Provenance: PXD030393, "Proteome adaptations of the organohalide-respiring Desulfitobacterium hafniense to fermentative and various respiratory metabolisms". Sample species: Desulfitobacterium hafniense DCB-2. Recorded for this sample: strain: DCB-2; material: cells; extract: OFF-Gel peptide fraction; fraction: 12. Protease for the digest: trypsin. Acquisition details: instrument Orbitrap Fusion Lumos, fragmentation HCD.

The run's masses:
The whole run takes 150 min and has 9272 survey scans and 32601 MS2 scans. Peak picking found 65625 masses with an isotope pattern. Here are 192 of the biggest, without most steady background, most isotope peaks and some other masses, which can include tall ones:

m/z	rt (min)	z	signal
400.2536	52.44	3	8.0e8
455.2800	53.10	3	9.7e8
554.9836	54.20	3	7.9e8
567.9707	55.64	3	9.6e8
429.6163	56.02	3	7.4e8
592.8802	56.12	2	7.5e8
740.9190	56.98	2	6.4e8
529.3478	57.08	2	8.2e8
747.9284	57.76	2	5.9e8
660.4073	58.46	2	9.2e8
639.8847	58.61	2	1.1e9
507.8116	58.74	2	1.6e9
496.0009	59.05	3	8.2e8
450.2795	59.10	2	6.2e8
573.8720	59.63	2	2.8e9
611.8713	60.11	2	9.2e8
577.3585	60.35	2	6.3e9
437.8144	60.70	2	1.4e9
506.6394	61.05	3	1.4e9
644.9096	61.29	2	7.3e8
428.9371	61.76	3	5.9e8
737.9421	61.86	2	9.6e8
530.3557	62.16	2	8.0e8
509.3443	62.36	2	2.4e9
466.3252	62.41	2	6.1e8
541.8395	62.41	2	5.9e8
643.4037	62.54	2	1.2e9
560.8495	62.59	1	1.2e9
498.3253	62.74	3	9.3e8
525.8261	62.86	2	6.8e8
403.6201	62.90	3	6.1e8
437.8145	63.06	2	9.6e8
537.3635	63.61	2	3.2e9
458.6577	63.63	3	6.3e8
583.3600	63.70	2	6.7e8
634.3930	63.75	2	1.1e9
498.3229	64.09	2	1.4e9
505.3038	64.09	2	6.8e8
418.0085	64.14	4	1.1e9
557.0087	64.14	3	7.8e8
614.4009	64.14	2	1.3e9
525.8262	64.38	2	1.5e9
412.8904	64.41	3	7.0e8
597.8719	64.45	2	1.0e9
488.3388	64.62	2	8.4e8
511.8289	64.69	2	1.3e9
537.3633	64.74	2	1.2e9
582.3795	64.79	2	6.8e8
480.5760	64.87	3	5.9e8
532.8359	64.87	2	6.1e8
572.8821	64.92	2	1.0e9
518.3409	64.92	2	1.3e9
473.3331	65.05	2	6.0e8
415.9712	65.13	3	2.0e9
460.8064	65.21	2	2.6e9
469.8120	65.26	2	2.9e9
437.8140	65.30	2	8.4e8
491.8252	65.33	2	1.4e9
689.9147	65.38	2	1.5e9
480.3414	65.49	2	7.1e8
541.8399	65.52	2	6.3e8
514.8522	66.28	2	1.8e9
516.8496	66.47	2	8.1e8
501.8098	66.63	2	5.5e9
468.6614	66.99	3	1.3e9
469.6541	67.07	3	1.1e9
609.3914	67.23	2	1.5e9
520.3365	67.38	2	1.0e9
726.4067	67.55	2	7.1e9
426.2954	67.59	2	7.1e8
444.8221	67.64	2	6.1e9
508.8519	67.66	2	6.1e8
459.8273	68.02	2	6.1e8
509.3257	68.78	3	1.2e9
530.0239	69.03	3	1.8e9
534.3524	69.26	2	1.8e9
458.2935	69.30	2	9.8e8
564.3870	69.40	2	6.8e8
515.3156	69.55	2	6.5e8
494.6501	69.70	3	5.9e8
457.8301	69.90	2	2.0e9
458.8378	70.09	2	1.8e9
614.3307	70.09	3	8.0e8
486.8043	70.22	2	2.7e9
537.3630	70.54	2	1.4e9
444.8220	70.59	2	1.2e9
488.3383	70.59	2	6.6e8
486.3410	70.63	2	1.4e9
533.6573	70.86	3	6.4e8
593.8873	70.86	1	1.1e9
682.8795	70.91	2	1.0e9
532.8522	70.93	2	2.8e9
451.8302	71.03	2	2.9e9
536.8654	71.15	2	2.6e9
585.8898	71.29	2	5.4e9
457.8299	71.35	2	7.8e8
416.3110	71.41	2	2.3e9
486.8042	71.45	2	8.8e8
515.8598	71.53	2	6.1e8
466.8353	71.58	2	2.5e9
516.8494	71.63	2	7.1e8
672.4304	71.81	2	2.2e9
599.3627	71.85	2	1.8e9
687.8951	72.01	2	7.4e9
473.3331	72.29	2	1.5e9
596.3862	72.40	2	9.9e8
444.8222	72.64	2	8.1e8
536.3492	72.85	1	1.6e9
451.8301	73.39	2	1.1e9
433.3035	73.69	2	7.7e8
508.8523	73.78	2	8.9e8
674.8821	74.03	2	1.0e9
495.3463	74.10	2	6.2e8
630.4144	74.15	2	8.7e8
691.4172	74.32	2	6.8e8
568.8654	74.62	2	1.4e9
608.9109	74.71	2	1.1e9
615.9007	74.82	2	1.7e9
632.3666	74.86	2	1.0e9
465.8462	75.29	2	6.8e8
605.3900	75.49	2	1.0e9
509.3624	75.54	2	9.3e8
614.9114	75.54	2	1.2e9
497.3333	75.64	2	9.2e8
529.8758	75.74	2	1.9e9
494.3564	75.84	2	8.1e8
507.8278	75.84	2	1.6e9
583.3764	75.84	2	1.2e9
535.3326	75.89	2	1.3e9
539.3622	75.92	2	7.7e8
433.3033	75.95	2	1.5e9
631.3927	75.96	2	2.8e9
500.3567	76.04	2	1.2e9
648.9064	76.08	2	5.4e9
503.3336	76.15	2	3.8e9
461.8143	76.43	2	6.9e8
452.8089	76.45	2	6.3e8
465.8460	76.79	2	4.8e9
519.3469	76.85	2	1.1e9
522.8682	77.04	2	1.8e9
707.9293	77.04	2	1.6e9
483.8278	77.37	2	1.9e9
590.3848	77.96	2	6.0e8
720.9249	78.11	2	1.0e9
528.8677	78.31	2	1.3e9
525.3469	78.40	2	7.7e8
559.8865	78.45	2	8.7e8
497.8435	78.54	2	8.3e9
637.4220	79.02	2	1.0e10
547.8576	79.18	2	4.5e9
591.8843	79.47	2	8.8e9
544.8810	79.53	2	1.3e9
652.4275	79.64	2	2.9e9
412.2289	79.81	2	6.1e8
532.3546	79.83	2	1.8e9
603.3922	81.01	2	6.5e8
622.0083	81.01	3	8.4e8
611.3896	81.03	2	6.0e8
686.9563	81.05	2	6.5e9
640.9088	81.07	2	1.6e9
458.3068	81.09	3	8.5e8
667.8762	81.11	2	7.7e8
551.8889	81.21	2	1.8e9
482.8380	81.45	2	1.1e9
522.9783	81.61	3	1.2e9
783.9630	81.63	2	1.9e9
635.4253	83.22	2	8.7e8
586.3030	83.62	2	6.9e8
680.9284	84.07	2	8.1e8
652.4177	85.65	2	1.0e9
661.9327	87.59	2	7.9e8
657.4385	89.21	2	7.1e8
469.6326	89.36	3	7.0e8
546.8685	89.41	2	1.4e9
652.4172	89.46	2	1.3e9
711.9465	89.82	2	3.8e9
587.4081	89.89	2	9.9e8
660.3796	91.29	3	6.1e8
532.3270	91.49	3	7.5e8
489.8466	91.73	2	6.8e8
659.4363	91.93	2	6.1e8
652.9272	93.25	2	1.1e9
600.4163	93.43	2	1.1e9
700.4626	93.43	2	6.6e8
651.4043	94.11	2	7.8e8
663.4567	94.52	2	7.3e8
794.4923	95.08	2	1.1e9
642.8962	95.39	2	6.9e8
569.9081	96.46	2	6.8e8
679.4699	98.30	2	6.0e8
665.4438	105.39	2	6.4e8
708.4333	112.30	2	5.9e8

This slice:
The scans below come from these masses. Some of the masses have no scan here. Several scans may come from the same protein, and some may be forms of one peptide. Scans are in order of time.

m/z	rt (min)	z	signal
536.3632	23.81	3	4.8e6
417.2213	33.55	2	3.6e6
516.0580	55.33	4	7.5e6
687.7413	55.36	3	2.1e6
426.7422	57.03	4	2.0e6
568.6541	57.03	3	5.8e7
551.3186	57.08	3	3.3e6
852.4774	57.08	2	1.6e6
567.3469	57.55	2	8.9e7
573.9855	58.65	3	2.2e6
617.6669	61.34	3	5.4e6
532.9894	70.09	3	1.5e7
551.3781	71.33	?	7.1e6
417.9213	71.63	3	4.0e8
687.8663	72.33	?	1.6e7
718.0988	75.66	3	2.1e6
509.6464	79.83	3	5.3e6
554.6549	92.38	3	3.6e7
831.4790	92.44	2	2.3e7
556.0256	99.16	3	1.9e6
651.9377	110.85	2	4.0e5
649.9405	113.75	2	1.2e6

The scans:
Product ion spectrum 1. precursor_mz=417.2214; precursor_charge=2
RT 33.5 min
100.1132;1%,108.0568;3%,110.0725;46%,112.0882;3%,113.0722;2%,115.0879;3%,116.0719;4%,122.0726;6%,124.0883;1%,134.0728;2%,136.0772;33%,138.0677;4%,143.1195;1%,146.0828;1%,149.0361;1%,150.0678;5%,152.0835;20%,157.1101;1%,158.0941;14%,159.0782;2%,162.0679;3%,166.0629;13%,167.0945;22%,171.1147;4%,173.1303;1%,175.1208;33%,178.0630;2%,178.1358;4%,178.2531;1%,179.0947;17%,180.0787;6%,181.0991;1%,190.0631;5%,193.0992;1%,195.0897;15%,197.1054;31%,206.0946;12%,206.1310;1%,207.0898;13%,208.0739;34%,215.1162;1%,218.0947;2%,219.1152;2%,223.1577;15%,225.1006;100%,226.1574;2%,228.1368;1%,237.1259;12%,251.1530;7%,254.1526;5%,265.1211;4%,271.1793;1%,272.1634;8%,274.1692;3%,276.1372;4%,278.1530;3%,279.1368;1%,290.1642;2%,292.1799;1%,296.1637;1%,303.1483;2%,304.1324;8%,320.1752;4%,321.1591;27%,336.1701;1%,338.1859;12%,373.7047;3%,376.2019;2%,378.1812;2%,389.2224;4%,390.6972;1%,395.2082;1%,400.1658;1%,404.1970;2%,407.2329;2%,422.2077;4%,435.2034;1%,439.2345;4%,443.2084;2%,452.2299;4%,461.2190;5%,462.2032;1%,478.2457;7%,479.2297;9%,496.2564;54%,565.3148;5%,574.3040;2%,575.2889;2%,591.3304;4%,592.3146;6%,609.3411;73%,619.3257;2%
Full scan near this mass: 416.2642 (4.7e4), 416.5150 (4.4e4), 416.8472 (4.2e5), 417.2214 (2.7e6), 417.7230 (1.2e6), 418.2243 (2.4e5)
Match: SHLGTYR
Chance of being right: 0.99
Other candidates: none
Protein: ATP-dependent RNA helicase CshA (Dhaf_3118, B8G080)
Peak labels: 110.0725 (immonium H) | 112.0882 (immonium R-NH3) | 136.0772 (immonium Y) | 143.1195 (int. LG-CO) | 157.1101 (y1-H2O) | 158.0941 (y1-NH3) | 159.0782 (int. GT) | 171.1147 (int. LG) | 175.1208 (y1) | 197.1054 (a2) | 207.0898 (b2-H2O) | 223.1577 (int. HL-CO) | 225.1006 (b2) | 237.1259 (int. TY-CO) | 251.1530 (int. HL) | 254.1526 (int. LGT-H2O) | 265.1211 (int. TY) | 272.1634 (int. LGT) | 320.1752 (b3-H2O) | 321.1591 (y2-NH3) | 338.1859 (b3) | 373.7047 (y6++) | 395.2082 (b4) | 422.2077 (y3-NH3) | 439.2345 (y3) | 478.2457 (b5-H2O) | 479.2297 (y4-NH3) | 496.2564 (b5) | 591.3304 (y5-H2O) | 592.3146 (y5-NH3) | 609.3411 (y5)

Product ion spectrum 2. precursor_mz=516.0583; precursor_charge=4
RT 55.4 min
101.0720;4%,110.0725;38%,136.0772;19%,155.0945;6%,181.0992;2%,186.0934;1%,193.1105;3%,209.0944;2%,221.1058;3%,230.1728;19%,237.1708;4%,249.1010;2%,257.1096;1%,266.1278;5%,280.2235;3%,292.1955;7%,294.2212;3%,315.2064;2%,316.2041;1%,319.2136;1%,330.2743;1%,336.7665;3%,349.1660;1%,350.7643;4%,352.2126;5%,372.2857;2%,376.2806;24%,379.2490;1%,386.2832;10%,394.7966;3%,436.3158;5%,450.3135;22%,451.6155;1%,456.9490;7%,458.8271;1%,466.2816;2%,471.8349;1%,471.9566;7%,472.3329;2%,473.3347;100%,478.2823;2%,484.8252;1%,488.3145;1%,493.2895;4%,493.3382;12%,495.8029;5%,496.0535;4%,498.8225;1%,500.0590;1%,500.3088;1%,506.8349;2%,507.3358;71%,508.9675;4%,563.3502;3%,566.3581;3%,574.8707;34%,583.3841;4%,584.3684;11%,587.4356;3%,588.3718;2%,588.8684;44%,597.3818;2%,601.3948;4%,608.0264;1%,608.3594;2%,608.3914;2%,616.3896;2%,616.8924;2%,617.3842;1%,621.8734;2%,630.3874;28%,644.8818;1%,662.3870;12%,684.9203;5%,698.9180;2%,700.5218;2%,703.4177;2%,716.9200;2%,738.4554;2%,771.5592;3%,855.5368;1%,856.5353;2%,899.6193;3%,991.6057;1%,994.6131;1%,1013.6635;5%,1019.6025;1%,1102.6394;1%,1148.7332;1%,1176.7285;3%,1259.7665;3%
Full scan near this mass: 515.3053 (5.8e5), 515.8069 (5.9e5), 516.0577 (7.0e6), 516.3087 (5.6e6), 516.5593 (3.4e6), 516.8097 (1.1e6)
Match: (+229.16)-K(+229.16)LAQNYM(+15.99)HQPK(+229.16)
Chance of being right: 0.99
Other candidates: none
Protein: ATP-dependent RNA helicase CshA (Dhaf_3118, B8G080)
Peak labels: 101.0720 (immonium Q) | 110.0725 (immonium H) | 136.0772 (immonium Y) | 230.1728 (tag ion) | 237.1708 (y2++) | 266.1278 (int. HQ) | 294.2212 (b1++) | 350.7643 (b2++) | 376.2806 (y1) | 386.2832 (b3++) | 450.3135 (b4++) | 473.3347 (y2) | 498.8225 (b5-NH3++) | 500.0590 (precursor-CH4SO++++) | 500.3088 (precursor-CH4SO++++ 13C) | 507.3358 (b5++) | 583.3841 (y3-H2O) | 584.3684 (y3-NH3) | 587.4356 (b1) | 588.8684 (b6++) | 601.3948 (y3) | 662.3870 (b7++) | 700.5218 (b2) | 738.4554 (y4) | 771.5592 (b3) | 899.6193 (b4) | 1013.6635 (b5) | 1148.7332 (a6) | 1176.7285 (b6) | 1259.7665 (b7-CH4SO)

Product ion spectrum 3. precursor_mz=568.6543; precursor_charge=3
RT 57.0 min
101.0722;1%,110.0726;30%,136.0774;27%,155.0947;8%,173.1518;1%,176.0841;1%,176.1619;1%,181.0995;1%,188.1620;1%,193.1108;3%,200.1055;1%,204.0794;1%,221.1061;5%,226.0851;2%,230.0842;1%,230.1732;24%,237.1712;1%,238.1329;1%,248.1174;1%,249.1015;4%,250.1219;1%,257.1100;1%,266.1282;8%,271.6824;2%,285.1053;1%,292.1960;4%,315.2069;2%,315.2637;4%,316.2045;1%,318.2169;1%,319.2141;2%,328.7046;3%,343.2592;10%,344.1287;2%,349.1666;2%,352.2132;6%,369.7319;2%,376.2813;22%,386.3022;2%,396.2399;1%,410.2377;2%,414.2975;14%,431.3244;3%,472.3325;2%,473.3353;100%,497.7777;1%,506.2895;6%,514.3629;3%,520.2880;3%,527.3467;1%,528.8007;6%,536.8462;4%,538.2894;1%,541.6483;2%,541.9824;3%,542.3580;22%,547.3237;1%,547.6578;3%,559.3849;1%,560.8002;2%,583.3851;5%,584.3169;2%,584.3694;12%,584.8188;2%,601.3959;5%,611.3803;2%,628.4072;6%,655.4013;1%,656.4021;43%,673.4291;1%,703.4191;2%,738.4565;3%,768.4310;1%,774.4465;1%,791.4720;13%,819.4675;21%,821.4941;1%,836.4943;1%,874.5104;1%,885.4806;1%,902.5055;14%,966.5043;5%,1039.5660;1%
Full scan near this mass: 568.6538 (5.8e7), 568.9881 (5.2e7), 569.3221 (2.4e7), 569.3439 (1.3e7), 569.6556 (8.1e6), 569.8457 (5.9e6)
Against scan 2, this peptide measures about 357.26 Da lighter. Shared peaks include scan 2's y1, y2, y2++, y3 and y4. Shifted by that mass: that scan's b2 to 343.2592 (b1 here), b3 to 414.2975 (b2 here), b4 to 542.3580 (b3 here), b5 to 656.4021 (b4 here), b6 to 819.4675 (b5 here).
Match: (+229.16)-LAQNYM(+15.99)HQPK(+229.16)
Chance of being right: 0.99
Other candidates: none
Protein: ATP-dependent RNA helicase CshA (Dhaf_3118, B8G080)
Peak labels: 101.0722 (immonium Q) | 110.0726 (immonium H) | 136.0774 (immonium Y) | 200.1055 (int. AQ) | 230.1732 (tag ion) | 237.1712 (y2++) | 238.1329 (int. HQ-CO) | 257.1100 (int. M(+15.99)H-CO) | 266.1282 (int. HQ) | 285.1053 (int. M(+15.99)H) | 315.2637 (a1) | 343.2592 (b1) | 369.7319 (y4++) | 376.2813 (y1) | 386.3022 (a2) | 414.2975 (b2) | 473.3353 (y2) | 514.3629 (a3) | 542.3580 (b3) | 547.3237 (precursor-CH4SO+++) | 583.3851 (y3-H2O) | 584.3694 (y3-NH3) | 601.3959 (y3) | 628.4072 (a4) | 656.4021 (b4) | 738.4565 (y4) | 791.4720 (a5) | 819.4675 (b5) | 821.4941 (y5-CH4SO) | 902.5055 (b6-CH4SO) | 966.5043 (b6) | 1039.5660 (b7-CH4SO)

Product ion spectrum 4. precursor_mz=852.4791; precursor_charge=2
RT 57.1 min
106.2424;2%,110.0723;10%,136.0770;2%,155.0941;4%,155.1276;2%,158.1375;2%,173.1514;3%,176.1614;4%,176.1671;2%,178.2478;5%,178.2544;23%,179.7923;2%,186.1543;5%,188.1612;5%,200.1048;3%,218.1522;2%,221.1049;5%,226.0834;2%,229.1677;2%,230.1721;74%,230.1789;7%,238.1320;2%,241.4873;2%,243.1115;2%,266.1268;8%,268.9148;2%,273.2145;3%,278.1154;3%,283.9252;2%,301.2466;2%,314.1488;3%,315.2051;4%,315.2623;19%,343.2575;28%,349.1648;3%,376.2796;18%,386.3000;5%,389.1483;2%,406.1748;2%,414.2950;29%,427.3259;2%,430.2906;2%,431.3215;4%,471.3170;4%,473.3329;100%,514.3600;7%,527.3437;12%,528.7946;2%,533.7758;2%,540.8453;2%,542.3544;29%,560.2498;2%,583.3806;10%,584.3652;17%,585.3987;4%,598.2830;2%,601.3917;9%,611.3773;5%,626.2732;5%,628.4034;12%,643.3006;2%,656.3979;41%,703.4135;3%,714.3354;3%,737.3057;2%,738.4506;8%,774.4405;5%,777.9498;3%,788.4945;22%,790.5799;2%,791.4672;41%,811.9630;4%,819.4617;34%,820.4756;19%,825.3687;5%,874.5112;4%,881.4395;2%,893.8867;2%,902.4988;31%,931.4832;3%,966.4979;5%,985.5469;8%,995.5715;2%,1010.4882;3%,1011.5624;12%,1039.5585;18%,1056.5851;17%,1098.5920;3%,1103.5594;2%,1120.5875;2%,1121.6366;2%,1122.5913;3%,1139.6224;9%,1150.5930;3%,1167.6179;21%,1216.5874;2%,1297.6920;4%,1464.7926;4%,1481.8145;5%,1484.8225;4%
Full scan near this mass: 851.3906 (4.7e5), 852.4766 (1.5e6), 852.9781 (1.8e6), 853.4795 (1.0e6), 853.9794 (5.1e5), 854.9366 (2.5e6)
Same neutral mass as scan 3, in a different charge state and at about the same time. Recurring here: that scan's b3, b4, b5, b6, y1, y2, y3 and y4.
Match: (+229.16)-LAQNYM(+15.99)HQPK(+229.16)
Chance of being right: 0.99
Other candidates: none
Protein: ATP-dependent RNA helicase CshA (Dhaf_3118, B8G080)
Peak labels: 110.0723 (immonium H) | 136.0770 (immonium Y) | 200.1048 (int. AQ) | 230.1721 (tag ion) | 238.1320 (int. HQ-CO) | 243.1115 (int. QN) | 266.1268 (int. HQ) | 278.1154 (int. NY) | 314.1488 (int. AQN) | 315.2623 (a1) | 343.2575 (b1) | 376.2796 (y1) | 386.3000 (a2) | 406.1748 (int. QNY) | 414.2950 (b2) | 473.3329 (y2) | 514.3600 (a3) | 542.3544 (b3) | 583.3806 (y3-H2O) | 584.3652 (y3-NH3) | 601.3917 (y3) | 628.4034 (a4) | 656.3979 (b4) | 738.4506 (y4) | 791.4672 (a5) | 819.4617 (b5) | 820.4756 (precursor-CH4SO++) | 902.4988 (b6-CH4SO) | 966.4979 (b6) | 1039.5585 (b7-CH4SO) | 1098.5920 (y7-CH4SO) | 1103.5594 (b7) | 1167.6179 (b8-CH4SO) | 1297.6920 (y9-CH4SO)

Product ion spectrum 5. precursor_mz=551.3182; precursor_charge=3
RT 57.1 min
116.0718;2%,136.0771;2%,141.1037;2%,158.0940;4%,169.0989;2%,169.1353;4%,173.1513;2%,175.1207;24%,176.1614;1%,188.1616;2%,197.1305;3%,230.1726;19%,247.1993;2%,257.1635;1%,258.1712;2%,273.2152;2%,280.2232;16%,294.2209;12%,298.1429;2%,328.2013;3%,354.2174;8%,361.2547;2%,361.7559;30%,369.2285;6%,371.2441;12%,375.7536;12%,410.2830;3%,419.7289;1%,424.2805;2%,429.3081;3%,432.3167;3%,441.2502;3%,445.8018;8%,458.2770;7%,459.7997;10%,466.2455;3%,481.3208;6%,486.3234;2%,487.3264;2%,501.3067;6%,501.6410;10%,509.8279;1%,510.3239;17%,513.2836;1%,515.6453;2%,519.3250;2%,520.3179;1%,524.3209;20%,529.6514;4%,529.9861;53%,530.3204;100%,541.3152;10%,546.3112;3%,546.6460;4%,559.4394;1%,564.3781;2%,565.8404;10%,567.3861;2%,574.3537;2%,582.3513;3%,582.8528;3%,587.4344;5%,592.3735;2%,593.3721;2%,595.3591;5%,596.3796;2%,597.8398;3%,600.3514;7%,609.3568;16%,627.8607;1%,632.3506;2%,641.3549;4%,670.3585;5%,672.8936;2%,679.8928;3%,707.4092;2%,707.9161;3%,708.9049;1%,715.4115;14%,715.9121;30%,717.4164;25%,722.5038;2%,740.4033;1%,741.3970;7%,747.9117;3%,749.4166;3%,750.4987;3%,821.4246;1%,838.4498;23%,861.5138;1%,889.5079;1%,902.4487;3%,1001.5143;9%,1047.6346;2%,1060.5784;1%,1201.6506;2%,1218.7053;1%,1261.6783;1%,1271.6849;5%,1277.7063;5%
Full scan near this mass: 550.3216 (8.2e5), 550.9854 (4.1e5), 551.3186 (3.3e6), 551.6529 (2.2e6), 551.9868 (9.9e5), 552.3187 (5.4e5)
Match: (+229.16)-K(+229.16)YPAEM(+15.99)SPVR
Chance of being right: 0.99
Other candidates: none
Protein: CRISPR-associated HD domain protein (Dhaf_2186, B8FSK9)
Peak labels: 136.0771 (immonium Y) | 158.0940 (y1-NH3) | 175.1207 (y1) | 230.1726 (tag ion) | 257.1635 (y2-NH3) | 294.2209 (b1++) | 298.1429 (int. PAE) | 354.2174 (y3-NH3) | 371.2441 (y3) | 375.7536 (b2++) | 424.2805 (b3++) | 441.2502 (y4-NH3) | 458.2770 (y4) | 459.7997 (b4++) | 524.3209 (b5++) | 529.9861 (precursor-CH4SO+++) | 530.3204 (precursor-CH4SO+++ 13C) | 541.3152 (y5-CH4SO) | 559.4394 (a1) | 587.4344 (b1) | 597.8398 (b6++) | 632.3506 (b7-H2O++) | 641.3549 (b7++) | 670.3585 (y6-CH4SO) | 722.5038 (a2) | 741.3970 (y7-CH4SO) | 750.4987 (b2) | 838.4498 (y8-CH4SO) | 902.4487 (y8) | 1001.5143 (y9-CH4SO) | 1047.6346 (b5)

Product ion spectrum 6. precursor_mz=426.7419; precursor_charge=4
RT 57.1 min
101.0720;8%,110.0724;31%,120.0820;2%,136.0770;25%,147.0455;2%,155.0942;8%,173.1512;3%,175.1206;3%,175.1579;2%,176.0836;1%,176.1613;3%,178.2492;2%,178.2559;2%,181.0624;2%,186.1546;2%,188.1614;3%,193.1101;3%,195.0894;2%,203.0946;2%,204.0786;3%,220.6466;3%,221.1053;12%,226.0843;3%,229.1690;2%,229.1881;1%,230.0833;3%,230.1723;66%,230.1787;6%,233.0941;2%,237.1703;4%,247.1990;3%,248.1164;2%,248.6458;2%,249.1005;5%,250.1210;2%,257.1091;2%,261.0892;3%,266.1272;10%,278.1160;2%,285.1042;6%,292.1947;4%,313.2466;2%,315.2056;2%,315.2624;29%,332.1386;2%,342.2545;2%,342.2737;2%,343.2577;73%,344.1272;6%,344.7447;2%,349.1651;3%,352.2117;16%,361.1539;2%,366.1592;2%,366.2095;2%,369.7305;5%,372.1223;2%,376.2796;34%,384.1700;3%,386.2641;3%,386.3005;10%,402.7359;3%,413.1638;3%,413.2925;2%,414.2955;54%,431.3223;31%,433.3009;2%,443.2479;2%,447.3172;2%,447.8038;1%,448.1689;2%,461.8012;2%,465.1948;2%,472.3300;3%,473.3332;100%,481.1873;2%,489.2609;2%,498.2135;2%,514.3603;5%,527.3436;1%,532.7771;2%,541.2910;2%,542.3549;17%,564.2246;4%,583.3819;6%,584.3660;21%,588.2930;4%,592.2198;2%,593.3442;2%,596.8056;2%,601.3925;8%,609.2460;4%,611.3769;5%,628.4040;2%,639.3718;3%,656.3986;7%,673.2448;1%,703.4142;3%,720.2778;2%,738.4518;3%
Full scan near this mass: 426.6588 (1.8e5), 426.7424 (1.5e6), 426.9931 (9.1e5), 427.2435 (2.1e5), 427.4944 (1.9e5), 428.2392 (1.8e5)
The same neutral mass as scan 3, in a different charge state and at about the same time. Recurring here: scan 3's b3, b4, y1, y2, y2++, y3, y4 and y4++.
Match: (+229.16)-LAQNYM(+15.99)HQPK(+229.16)
Chance of being right: 0.99
Other candidates: none
Protein: ATP-dependent RNA helicase CshA (Dhaf_3118, B8G080)
Peak labels: 101.0720 (immonium Q) | 110.0724 (immonium H) | 136.0770 (immonium Y) | 230.1723 (tag ion) | 237.1703 (y2++) | 250.1210 (int. NY-CO) | 257.1091 (int. M(+15.99)H-CO) | 266.1272 (int. HQ) | 278.1160 (int. NY) | 285.1042 (int. M(+15.99)H) | 315.2624 (a1) | 343.2577 (b1) | 369.7305 (y4++) | 376.2796 (y1) | 386.3005 (a2) | 413.1638 (int. M(+15.99)HQ) | 414.2955 (b2) | 443.2479 (y5++) | 448.1689 (int. YM(+15.99)H) | 473.3332 (y2) | 514.3603 (a3) | 542.3549 (b3) | 583.3819 (y3-H2O) | 584.3660 (y3-NH3) | 601.3925 (y3) | 628.4040 (a4) | 639.3718 (b4-NH3) | 656.3986 (b4) | 738.4518 (y4)

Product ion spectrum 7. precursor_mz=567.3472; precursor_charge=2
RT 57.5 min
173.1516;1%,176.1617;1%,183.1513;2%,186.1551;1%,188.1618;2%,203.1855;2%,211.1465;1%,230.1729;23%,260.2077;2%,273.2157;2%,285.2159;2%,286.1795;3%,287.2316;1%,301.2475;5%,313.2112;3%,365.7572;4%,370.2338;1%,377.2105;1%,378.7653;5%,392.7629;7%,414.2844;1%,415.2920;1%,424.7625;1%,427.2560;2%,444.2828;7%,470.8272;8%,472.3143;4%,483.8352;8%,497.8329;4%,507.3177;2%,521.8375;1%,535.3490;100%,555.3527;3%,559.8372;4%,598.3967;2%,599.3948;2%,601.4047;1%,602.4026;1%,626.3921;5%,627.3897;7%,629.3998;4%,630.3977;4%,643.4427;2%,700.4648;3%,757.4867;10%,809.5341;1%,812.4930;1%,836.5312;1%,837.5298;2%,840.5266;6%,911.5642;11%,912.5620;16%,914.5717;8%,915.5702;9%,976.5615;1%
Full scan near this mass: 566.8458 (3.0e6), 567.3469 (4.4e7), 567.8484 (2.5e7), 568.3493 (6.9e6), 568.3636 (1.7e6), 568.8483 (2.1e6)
Match: (+229.16)-M(+15.99)GGK(+229.16)PIG
Chance of being right: 0.90
Other candidates: none
Protein: Rhamnan synthesis F (Dhaf_4462, B8FVR3)
Peak labels: 230.1729 (tag ion) | 286.1795 (y3) | 370.2338 (b2-CH4SO) | 377.2105 (b1) | 424.7625 (b4++) | 427.2560 (b3-CH4SO) | 535.3490 (precursor-CH4SO++) | 643.4427 (y4) | 700.4648 (y5) | 757.4867 (y6)

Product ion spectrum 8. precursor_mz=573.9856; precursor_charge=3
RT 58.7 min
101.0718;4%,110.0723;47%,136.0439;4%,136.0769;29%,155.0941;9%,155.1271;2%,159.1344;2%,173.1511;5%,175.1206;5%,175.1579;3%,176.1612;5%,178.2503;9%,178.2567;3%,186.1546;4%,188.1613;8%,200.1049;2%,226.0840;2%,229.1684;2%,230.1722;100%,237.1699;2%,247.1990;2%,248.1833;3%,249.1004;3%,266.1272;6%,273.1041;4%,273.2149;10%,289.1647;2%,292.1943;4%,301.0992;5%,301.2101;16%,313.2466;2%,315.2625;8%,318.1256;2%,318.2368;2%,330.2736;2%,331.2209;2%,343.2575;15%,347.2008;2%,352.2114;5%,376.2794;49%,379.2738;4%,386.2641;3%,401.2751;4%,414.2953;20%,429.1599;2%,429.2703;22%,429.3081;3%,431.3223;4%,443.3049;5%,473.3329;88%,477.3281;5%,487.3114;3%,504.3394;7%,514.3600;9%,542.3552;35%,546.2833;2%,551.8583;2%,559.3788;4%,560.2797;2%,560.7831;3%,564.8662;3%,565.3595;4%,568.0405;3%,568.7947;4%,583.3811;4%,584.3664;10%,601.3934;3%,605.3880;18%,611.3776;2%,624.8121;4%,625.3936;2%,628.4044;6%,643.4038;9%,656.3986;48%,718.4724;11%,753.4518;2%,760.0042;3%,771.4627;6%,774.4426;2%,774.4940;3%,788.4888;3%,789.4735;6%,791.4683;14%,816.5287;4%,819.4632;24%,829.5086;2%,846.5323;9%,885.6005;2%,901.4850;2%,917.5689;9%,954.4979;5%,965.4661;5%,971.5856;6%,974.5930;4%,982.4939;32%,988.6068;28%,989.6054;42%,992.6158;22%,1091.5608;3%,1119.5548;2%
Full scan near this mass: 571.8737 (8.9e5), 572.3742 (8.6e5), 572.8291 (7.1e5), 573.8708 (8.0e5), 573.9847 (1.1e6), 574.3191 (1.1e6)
Relative to scan 4, the neutral mass is about 15.99 Da heavier. Recurring here: scan 4's b1, b2, b3, b4, b5, y1, y2 and y3. Moved by the same mass: scan 4's b6 to 982.4939, b7 to 1119.5548.
Match: (+229.16)-LAQNYM(+31.99)HQPK(+229.16)
Chance of being right: 0.90
Other candidates: none
Protein: ATP-dependent RNA helicase CshA (Dhaf_3118, B8G080)
Peak labels: 101.0718 (immonium Q) | 110.0723 (immonium H) | 136.0769 (immonium Y) | 200.1049 (int. AQ) | 230.1722 (tag ion) | 237.1699 (y2++) | 266.1272 (int. HQ) | 273.1041 (int. M(+31.99)H-CO) | 301.0992 (int. M(+31.99)H) | 315.2625 (a1) | 343.2575 (b1) | 376.2794 (y1) | 414.2953 (b2) | 429.1599 (int. M(+31.99)HQ) | 473.3329 (y2) | 514.3600 (a3) | 542.3552 (b3) | 560.2797 (b7++) | 583.3811 (y3-H2O) | 584.3664 (y3-NH3) | 601.3934 (y3) | 628.4044 (a4) | 656.3986 (b4) | 791.4683 (a5) | 819.4632 (b5) | 901.4850 (y5) | 954.4979 (a6) | 965.4661 (b6-NH3) | 982.4939 (b6) | 1091.5608 (a7) | 1119.5548 (b7)

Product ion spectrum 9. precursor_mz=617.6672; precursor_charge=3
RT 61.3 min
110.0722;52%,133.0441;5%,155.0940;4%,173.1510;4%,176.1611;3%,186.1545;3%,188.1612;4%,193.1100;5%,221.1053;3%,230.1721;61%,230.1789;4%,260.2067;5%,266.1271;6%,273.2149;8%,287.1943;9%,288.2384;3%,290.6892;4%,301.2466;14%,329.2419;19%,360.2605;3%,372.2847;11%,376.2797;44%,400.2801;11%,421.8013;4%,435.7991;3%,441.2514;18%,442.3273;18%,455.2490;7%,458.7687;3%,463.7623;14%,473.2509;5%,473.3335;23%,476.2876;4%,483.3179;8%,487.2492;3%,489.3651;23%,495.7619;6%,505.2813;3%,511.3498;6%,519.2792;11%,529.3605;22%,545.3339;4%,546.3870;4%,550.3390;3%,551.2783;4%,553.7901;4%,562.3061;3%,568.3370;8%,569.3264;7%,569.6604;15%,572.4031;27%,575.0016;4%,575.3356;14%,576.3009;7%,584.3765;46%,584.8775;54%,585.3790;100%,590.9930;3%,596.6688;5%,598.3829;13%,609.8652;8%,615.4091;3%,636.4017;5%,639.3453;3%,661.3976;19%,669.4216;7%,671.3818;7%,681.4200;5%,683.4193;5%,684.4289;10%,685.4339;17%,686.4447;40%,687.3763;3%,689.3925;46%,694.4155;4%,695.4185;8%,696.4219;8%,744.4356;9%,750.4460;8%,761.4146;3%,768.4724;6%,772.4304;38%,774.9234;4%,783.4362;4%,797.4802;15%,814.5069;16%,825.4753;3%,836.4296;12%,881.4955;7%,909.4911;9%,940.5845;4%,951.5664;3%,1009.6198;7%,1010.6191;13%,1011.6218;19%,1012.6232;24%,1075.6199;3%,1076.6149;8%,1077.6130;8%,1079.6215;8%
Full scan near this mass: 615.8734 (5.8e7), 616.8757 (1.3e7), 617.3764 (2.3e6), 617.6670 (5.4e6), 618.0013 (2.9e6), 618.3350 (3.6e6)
Match: (+229.16)-VLSC(+57.02)M(+15.99)HQNM(+15.99)IK(+229.16)
Chance of being right: 0.99
Other candidates: none
Protein: ATP-dependent RNA helicase CshA (Dhaf_3118, B8G080)
Peak labels: 110.0722 (immonium H) | 133.0441 (immonium C(cam)) | 230.1721 (tag ion) | 301.2466 (a1) | 329.2419 (b1) | 376.2797 (y1) | 442.3273 (b2) | 487.2492 (b6++) | 489.3651 (y2) | 511.3498 (b3-H2O) | 529.3605 (b3) | 551.2783 (b7++) | 572.4031 (y3-CH4SO) | 636.4017 (y3) | 661.3976 (a4) | 671.3818 (b4-H2O) | 686.4447 (y4-CH4SO) | 689.3925 (b4) | 750.4460 (y4) | 772.4304 (b5-CH4SO) | 814.5069 (y5-CH4SO) | 836.4296 (b5) | 909.4911 (b6-CH4SO) | 951.5664 (y6-CH4SO)

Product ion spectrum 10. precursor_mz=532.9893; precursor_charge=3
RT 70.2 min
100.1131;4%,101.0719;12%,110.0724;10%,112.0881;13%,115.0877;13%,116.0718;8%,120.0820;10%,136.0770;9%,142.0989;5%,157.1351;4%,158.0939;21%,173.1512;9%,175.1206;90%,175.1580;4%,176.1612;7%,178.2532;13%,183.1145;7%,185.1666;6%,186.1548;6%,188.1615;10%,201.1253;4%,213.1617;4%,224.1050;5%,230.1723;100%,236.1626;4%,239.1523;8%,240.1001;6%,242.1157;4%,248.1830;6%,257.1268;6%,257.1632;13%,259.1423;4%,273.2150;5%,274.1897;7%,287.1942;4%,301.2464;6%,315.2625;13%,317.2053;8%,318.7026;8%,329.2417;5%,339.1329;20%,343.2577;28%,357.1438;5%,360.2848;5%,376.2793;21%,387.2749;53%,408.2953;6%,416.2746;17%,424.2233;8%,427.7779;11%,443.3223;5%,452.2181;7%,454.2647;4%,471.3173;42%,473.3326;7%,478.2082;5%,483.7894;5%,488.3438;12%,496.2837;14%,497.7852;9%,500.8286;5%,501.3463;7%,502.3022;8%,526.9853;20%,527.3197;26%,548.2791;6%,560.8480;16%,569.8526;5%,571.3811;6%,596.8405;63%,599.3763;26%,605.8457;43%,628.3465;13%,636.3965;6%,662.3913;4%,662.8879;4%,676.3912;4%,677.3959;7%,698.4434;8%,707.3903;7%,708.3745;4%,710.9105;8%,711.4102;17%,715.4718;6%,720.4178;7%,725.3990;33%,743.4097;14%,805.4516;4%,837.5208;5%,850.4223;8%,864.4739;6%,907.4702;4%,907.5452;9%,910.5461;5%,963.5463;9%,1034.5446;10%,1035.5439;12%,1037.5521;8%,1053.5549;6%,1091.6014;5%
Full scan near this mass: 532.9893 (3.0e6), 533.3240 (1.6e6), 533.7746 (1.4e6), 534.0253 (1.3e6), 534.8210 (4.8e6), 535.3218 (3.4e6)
Match: (+229.16)-LQQVRP(+15.99)QDIVR
Chance of being right: 0.70
Other candidates: none
Protein: ATP-dependent RNA helicase CshA (Dhaf_3118, B8G080), if the peptide is right
Peak labels: 101.0719 (immonium Q) | 112.0881 (immonium R-NH3) | 158.0939 (y1-NH3) | 175.1206 (y1) | 185.1666 (int. IV-CO) | 213.1617 (int. IV) | 230.1723 (tag ion) | 242.1157 (int. P(+15.99)Q) | 257.1268 (int. QQ) | 257.1632 (y2-NH3) | 274.1897 (y2) | 315.2625 (a1) | 343.2577 (b1) | 357.1438 (int. P(+15.99)QD) | 387.2749 (y3) | 427.7779 (b5++) | 443.3223 (a2) | 471.3173 (b2) | 502.3022 (y4) | 526.9853 (precursor-H2O+++) | 527.3197 (precursor-H2O+++ 13C) | 571.3811 (a3) | 596.8405 (b8-H2O++) | 599.3763 (b3) | 605.8457 (b8++) | 662.3913 (b9++) | 662.8879 (b9++ 13C) | 698.4434 (b4) | 725.3990 (y6-H2O) | 743.4097 (y6) | 837.5208 (b5-NH3)

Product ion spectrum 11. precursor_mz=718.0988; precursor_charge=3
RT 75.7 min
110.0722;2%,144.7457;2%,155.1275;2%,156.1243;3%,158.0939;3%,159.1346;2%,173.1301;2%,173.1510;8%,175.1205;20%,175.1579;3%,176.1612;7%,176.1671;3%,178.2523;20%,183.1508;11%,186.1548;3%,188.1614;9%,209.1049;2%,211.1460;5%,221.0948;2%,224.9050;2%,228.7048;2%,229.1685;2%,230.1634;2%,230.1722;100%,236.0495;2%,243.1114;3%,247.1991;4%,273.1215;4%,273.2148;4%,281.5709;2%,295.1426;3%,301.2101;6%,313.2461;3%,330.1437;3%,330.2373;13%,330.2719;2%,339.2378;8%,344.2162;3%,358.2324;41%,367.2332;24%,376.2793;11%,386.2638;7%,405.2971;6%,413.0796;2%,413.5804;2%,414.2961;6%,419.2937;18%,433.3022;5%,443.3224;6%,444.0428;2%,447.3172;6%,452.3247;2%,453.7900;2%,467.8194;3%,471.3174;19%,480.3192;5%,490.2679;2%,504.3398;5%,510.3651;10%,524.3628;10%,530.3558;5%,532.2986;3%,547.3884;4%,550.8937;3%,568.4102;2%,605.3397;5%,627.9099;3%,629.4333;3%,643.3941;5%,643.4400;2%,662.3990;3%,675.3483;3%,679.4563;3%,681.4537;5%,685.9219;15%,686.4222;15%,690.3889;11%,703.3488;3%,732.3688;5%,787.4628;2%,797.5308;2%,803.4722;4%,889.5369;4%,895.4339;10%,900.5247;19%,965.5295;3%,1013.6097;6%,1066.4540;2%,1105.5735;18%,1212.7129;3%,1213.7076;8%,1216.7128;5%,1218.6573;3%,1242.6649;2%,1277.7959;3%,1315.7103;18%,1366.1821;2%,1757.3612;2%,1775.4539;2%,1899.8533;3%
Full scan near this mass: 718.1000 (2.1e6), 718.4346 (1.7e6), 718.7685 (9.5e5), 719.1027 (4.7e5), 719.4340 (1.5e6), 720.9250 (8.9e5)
Match: (+229.16)-HIK(+229.16)PLPIYGGQSIDR
Chance of being right: 0.99
Other candidates: none
Protein: ATP-dependent RNA helicase CshA (Dhaf_3118, B8G080)
Peak labels: 110.0722 (immonium H) | 158.0939 (y1-NH3) | 175.1205 (y1) | 230.1722 (tag ion) | 243.1114 (int. GGQ) | 273.1215 (y2-NH3) | 330.1437 (int. GGQS) | 339.2378 (a1) | 367.2332 (b1) | 419.2937 (b3++) | 452.3247 (a2) | 467.8194 (b4++) | 480.3192 (b2) | 490.2679 (y4) | 524.3628 (b5++) | 568.4102 (int. IK(+229.16)P) | 629.4333 (b7++) | 675.3483 (y6) | 732.3688 (y7) | 895.4339 (y8) | 1105.5735 (y10) | 1218.6573 (y11) | 1315.7103 (y12)

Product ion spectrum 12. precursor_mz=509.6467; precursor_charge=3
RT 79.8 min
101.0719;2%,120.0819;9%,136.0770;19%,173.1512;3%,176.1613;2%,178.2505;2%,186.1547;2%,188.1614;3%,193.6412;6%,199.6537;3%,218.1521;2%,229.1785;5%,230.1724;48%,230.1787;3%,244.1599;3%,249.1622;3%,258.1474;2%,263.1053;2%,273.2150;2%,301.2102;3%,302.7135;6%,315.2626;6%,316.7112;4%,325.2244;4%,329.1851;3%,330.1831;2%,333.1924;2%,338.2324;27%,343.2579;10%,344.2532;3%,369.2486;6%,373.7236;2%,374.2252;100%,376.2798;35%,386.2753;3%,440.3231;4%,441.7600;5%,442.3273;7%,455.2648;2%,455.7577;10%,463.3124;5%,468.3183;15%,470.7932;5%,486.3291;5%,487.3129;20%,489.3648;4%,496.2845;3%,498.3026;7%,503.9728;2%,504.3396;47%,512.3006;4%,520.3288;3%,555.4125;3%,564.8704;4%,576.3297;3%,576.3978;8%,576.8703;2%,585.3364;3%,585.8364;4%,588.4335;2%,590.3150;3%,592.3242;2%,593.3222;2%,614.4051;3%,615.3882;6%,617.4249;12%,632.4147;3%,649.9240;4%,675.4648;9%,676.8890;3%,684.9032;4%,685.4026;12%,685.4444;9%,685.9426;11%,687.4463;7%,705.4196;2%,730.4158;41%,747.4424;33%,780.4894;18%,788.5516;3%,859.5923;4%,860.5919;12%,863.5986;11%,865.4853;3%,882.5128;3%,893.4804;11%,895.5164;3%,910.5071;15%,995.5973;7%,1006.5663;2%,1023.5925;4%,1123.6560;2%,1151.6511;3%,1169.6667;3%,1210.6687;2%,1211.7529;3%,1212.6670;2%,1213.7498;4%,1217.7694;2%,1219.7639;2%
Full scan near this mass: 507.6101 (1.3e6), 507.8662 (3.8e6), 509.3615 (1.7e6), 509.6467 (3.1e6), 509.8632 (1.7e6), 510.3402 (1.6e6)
Match: (+229.16)-RVFDYIQK(+229.16)
Chance of being right: 0.99
Other candidates: none
Protein: Rhamnan synthesis F (Dhaf_4462, B8FVR3)
Peak labels: 101.0719 (immonium Q) | 120.0819 (immonium F) | 136.0770 (immonium Y) | 193.6412 (b1++) | 230.1724 (tag ion) | 244.1599 (y2-NH3++) | 263.1053 (int. FD) | 316.7112 (b3++) | 374.2252 (b4++) | 376.2798 (y1) | 386.2753 (b1) | 455.7577 (b5++) | 468.3183 (b2-NH3) | 486.3291 (y2-H2O) | 487.3129 (y2-NH3) | 503.9728 (precursor-NH3+++) | 504.3396 (y2) | 512.3006 (b6++) | 576.3297 (b7++) | 614.4051 (b3-H2O) | 615.3882 (b3-NH3) | 617.4249 (y3) | 632.4147 (b3) | 730.4158 (b4-NH3) | 747.4424 (b4) | 780.4894 (y4) | 882.5128 (a5) | 893.4804 (b5-NH3) | 895.5164 (y5) | 910.5071 (b5) | 995.5973 (a6) | 1006.5663 (b6-NH3) | 1023.5925 (b6) | 1123.6560 (y7-H2O) | 1151.6511 (b7)

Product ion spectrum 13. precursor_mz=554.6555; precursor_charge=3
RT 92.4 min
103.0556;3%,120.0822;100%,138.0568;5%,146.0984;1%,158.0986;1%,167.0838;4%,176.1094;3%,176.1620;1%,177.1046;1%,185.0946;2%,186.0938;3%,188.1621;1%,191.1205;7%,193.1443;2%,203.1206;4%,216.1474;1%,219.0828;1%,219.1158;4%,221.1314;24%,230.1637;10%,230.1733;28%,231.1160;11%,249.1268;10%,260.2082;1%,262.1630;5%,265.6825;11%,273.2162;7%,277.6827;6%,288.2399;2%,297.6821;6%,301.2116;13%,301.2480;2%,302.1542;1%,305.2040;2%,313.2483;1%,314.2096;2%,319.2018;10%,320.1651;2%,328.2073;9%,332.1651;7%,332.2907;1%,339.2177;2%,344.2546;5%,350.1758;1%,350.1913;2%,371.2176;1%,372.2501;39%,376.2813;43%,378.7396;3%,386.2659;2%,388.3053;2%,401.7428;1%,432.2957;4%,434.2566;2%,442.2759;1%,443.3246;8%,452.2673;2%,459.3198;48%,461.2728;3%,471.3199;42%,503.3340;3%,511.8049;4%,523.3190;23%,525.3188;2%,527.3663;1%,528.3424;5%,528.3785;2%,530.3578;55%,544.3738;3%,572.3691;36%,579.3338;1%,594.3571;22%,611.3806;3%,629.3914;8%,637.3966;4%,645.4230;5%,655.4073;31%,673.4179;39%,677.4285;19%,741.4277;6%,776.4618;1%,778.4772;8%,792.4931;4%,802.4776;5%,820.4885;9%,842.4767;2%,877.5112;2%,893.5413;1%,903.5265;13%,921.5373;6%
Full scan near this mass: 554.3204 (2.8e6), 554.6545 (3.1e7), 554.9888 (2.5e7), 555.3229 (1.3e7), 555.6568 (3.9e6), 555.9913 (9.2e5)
Match: (+229.16)-AAVTTFTFAM(+15.99)K(+229.16)
Chance of being right: 0.99
Other candidates: none
Protein: Rubrerythrin (Dhaf_2295, B8FT92)
Peak labels: 120.0822 (immonium F) | 191.1205 (int. FA-CO) | 219.0828 (int. AM(+15.99)) | 219.1158 (int. FA) | 221.1314 (int. TF-CO) | 230.1637 (y2-CH4SO++) | 230.1733 (tag ion) | 231.1160 (int. TF-H2O) | 249.1268 (int. TF) | 262.1630 (y2++) | 265.6825 (y3-CH4SO++) | 273.2162 (a1) | 297.6821 (y3++) | 301.2116 (b1) | 302.1542 (int. TFA-H2O) | 320.1651 (int. TFA) | 332.1651 (int. TTF-H2O) | 339.2177 (y4-CH4SO++) | 344.2546 (a2) | 350.1758 (int. TTF) | 371.2176 (y4++) | 372.2501 (b2) | 376.2813 (y1) | 443.3246 (a3) | 459.3198 (y2-CH4SO) | 471.3199 (b3) | 523.3190 (y2) | 530.3578 (y3-CH4SO) | 544.3738 (a4) | 572.3691 (b4) | 594.3571 (y3) | 645.4230 (a5) | 655.4073 (b5-H2O) | 673.4179 (b5) | 677.4285 (y4-CH4SO) | 741.4277 (y4) | 778.4772 (y5-CH4SO) | 792.4931 (a6) | 802.4776 (b6-H2O) | 820.4885 (b6) | 842.4767 (y5) | 893.5413 (a7) | 903.5265 (b7-H2O) | 921.5373 (b7)

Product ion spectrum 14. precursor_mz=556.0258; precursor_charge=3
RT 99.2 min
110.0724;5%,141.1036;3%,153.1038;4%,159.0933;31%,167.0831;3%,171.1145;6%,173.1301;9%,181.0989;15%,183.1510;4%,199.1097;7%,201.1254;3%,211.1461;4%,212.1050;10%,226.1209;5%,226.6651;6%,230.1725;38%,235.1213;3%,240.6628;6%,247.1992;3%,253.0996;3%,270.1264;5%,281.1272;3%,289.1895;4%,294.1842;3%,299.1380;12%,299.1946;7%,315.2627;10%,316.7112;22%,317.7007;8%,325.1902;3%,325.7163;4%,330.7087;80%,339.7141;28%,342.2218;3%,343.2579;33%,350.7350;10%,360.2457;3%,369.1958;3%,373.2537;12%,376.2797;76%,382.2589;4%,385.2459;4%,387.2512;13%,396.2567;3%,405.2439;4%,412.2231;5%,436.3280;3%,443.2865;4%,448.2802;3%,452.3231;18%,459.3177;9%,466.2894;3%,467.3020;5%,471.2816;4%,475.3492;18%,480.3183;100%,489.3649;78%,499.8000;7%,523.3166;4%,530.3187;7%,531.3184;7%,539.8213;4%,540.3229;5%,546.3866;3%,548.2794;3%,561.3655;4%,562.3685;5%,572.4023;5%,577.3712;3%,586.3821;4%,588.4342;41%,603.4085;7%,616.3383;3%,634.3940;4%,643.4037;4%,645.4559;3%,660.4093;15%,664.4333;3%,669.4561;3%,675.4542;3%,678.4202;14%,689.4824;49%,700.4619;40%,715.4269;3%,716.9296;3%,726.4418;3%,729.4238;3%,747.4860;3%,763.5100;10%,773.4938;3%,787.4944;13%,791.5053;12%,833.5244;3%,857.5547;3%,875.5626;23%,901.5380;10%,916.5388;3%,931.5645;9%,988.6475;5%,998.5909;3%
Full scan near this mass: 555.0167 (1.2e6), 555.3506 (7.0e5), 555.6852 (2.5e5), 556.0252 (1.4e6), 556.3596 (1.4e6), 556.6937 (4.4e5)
Match: (+229.16)-LHPTIWTVLK(+229.16)
Chance of being right: 0.99
Other candidates: none
Protein: Rhamnan synthesis F (Dhaf_4462, B8FVR3)
Peak labels: 110.0724 (immonium H) | 159.0933 (immonium W) | 171.1145 (int. PT-CO) | 173.1301 (int. TV-CO) | 181.0989 (int. PT-H2O) | 199.1097 (int. PT) | 201.1254 (int. TV) | 230.1725 (tag ion) | 235.1213 (int. HP) | 240.6628 (b2++) | 289.1895 (b3++) | 315.2627 (a1) | 330.7087 (b4-H2O++) | 339.7141 (b4++) | 343.2579 (b1) | 376.2797 (y1) | 387.2512 (b5-H2O++) | 396.2567 (b5++) | 452.3231 (a2) | 480.3183 (b2) | 489.3649 (y2) | 539.8213 (b7++) | 540.3229 (b7++ 13C) | 577.3712 (b3) | 588.4342 (y3) | 660.4093 (b4-H2O) | 678.4202 (b4) | 689.4824 (y4) | 763.5100 (a5) | 773.4938 (b5-H2O) | 791.5053 (b5) | 857.5547 (y5-H2O) | 875.5626 (y5) | 988.6475 (y6)

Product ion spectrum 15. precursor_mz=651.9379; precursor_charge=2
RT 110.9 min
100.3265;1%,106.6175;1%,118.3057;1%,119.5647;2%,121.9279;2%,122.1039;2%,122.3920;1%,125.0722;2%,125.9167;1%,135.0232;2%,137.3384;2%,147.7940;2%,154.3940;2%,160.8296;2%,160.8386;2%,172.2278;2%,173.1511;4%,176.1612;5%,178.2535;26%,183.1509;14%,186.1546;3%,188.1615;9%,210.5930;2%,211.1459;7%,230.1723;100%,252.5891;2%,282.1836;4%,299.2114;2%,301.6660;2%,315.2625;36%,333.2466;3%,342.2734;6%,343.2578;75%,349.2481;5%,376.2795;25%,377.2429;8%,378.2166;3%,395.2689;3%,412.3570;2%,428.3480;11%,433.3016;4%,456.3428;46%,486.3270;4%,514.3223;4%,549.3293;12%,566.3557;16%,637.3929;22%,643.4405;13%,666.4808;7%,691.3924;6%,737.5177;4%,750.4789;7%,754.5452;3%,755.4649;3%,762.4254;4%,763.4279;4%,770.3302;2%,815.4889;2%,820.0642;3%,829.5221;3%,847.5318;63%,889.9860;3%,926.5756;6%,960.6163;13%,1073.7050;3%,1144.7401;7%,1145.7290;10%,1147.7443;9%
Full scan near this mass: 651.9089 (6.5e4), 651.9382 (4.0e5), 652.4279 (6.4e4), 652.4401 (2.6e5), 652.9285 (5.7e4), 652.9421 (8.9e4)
Match: (+229.16)-LLPIAW(+3.99)K(+229.16)
Chance of being right: 0.90
Other candidates: none
Protein: CRISPR-associated HD domain protein (Dhaf_2186, B8FSK9)
Peak labels: 183.1509 (int. LP-CO) | 211.1459 (int. LP) | 230.1723 (tag ion) | 282.1836 (int. PIA) | 315.2625 (a1) | 343.2578 (b1) | 376.2795 (y1) | 395.2689 (int. LPIA) | 428.3480 (a2) | 456.3428 (b2) | 549.3293 (y2-NH3) | 566.3557 (y2) | 637.3929 (y3) | 666.4808 (b4) | 737.5177 (b5) | 750.4789 (y4) | 847.5318 (y5) | 960.6163 (y6)

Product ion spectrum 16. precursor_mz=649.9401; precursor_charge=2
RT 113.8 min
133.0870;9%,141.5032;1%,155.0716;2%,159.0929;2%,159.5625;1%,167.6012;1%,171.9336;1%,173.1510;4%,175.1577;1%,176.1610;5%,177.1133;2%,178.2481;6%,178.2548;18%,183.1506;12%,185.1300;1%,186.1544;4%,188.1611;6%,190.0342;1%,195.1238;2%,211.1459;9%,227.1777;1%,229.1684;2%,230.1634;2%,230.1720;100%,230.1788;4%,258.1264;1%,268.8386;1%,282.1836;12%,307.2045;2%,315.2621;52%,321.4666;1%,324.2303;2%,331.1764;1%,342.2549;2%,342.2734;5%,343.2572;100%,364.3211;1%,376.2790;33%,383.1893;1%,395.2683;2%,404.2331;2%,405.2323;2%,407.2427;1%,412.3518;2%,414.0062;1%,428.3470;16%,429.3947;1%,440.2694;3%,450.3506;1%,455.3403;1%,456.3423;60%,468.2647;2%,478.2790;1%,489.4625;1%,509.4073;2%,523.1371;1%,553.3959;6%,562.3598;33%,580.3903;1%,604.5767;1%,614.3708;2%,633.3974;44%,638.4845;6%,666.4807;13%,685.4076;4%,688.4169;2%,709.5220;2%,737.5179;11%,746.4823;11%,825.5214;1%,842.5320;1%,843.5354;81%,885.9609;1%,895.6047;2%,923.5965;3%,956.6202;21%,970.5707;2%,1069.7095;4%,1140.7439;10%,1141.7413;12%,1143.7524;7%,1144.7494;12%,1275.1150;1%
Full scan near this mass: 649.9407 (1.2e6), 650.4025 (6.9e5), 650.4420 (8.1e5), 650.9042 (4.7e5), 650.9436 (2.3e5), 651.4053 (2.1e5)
Against scan 15, this peptide measures about 4.00 Da lighter. Recurring here: scan 15's b1, b2, b4, b5 and y1. Shifted by that mass: that scan's y2 to 562.3598, y3 to 633.3974, y4 to 746.4823, y5 to 843.5354, y6 to 956.6202.
Match: (+229.16)-LLPIAWK(+229.16)
Chance of being right: 0.99
Other candidates: none
Protein: CRISPR-associated HD domain protein (Dhaf_2186, B8FSK9)
Peak labels: 159.0929 (immonium W) | 183.1506 (int. LP-CO) | 185.1300 (int. IA) | 211.1459 (int. LP) | 230.1720 (tag ion) | 258.1264 (int. AW) | 282.1836 (int. PIA) | 315.2621 (a1) | 324.2303 (int. LPI) | 343.2572 (b1) | 376.2790 (y1) | 395.2683 (int. LPIA) | 428.3470 (a2) | 456.3423 (b2) | 468.2647 (int. PIAW) | 553.3959 (b3) | 562.3598 (y2) | 633.3974 (y3) | 638.4845 (a4) | 666.4807 (b4) | 709.5220 (a5) | 737.5179 (b5) | 746.4823 (y4) | 843.5354 (y5) | 895.6047 (a6) | 923.5965 (b6) | 956.6202 (y6)

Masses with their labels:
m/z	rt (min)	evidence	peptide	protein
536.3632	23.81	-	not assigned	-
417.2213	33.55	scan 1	SHLGTYR	ATP-dependent RNA helicase CshA (B8G080)
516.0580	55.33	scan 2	(+229.16)-K(+229.16)LAQNYM(+15.99)HQPK(+229.16)	ATP-dependent RNA helicase CshA (B8G080)
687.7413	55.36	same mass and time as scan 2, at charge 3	(+229.16)-K(+229.16)LAQNYM(+15.99)HQPK(+229.16)	ATP-dependent RNA helicase CshA (B8G080)
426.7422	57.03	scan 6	(+229.16)-LAQNYM(+15.99)HQPK(+229.16)	ATP-dependent RNA helicase CshA (B8G080)
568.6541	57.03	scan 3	(+229.16)-LAQNYM(+15.99)HQPK(+229.16)	ATP-dependent RNA helicase CshA (B8G080)
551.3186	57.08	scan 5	(+229.16)-K(+229.16)YPAEM(+15.99)SPVR	CRISPR-associated HD domain protein (B8FSK9)
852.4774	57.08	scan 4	(+229.16)-LAQNYM(+15.99)HQPK(+229.16)	ATP-dependent RNA helicase CshA (B8G080)
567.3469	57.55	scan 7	(+229.16)-M(+15.99)GGK(+229.16)PIG	Rhamnan synthesis F (B8FVR3)
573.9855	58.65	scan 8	(+229.16)-LAQNYM(+31.99)HQPK(+229.16)	ATP-dependent RNA helicase CshA (B8G080)
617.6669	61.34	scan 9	(+229.16)-VLSC(+57.02)M(+15.99)HQNM(+15.99)IK(+229.16)	ATP-dependent RNA helicase CshA (B8G080)
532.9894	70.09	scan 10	(+229.16)-LQQVRP(+15.99)QDIVR (uncertain)	ATP-dependent RNA helicase CshA (B8G080), if the peptide is right
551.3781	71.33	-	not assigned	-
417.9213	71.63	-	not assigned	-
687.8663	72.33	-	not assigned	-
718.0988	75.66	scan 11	(+229.16)-HIK(+229.16)PLPIYGGQSIDR	ATP-dependent RNA helicase CshA (B8G080)
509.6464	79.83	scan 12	(+229.16)-RVFDYIQK(+229.16)	Rhamnan synthesis F (B8FVR3)
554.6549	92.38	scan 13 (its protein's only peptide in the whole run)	(+229.16)-AAVTTFTFAM(+15.99)K(+229.16)	Rubrerythrin (B8FT92) (rests on one peptide)
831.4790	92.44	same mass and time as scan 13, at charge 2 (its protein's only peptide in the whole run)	(+229.16)-AAVTTFTFAM(+15.99)K(+229.16)	Rubrerythrin (B8FT92) (rests on one peptide)
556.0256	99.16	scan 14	(+229.16)-LHPTIWTVLK(+229.16)	Rhamnan synthesis F (B8FVR3)
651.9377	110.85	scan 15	(+229.16)-LLPIAW(+3.99)K(+229.16)	CRISPR-associated HD domain protein (B8FSK9)
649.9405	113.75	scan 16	(+229.16)-LLPIAWK(+229.16)	CRISPR-associated HD domain protein (B8FSK9)

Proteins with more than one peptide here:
- Scans 1, 2, 3, 4, 6, 8, 9 and 11: 5 peptides of ATP-dependent RNA helicase CshA (Dhaf_3118, B8G080). These scans cover residues 103-117, 197-207, 399-405 and 508-518 of its 530 residues. Scan 10 may belong here too.
- Scans 5, 15 and 16: 2 peptides of CRISPR-associated HD domain protein (Dhaf_2186, B8FSK9). These scans cover residues 190-199 and 377-383 of its 729 residues.
- Scans 7, 12 and 14: 3 peptides of Rhamnan synthesis F (Dhaf_4462, B8FVR3). These scans cover residues 239-246, 585-594 and 600-606 of its 606 residues.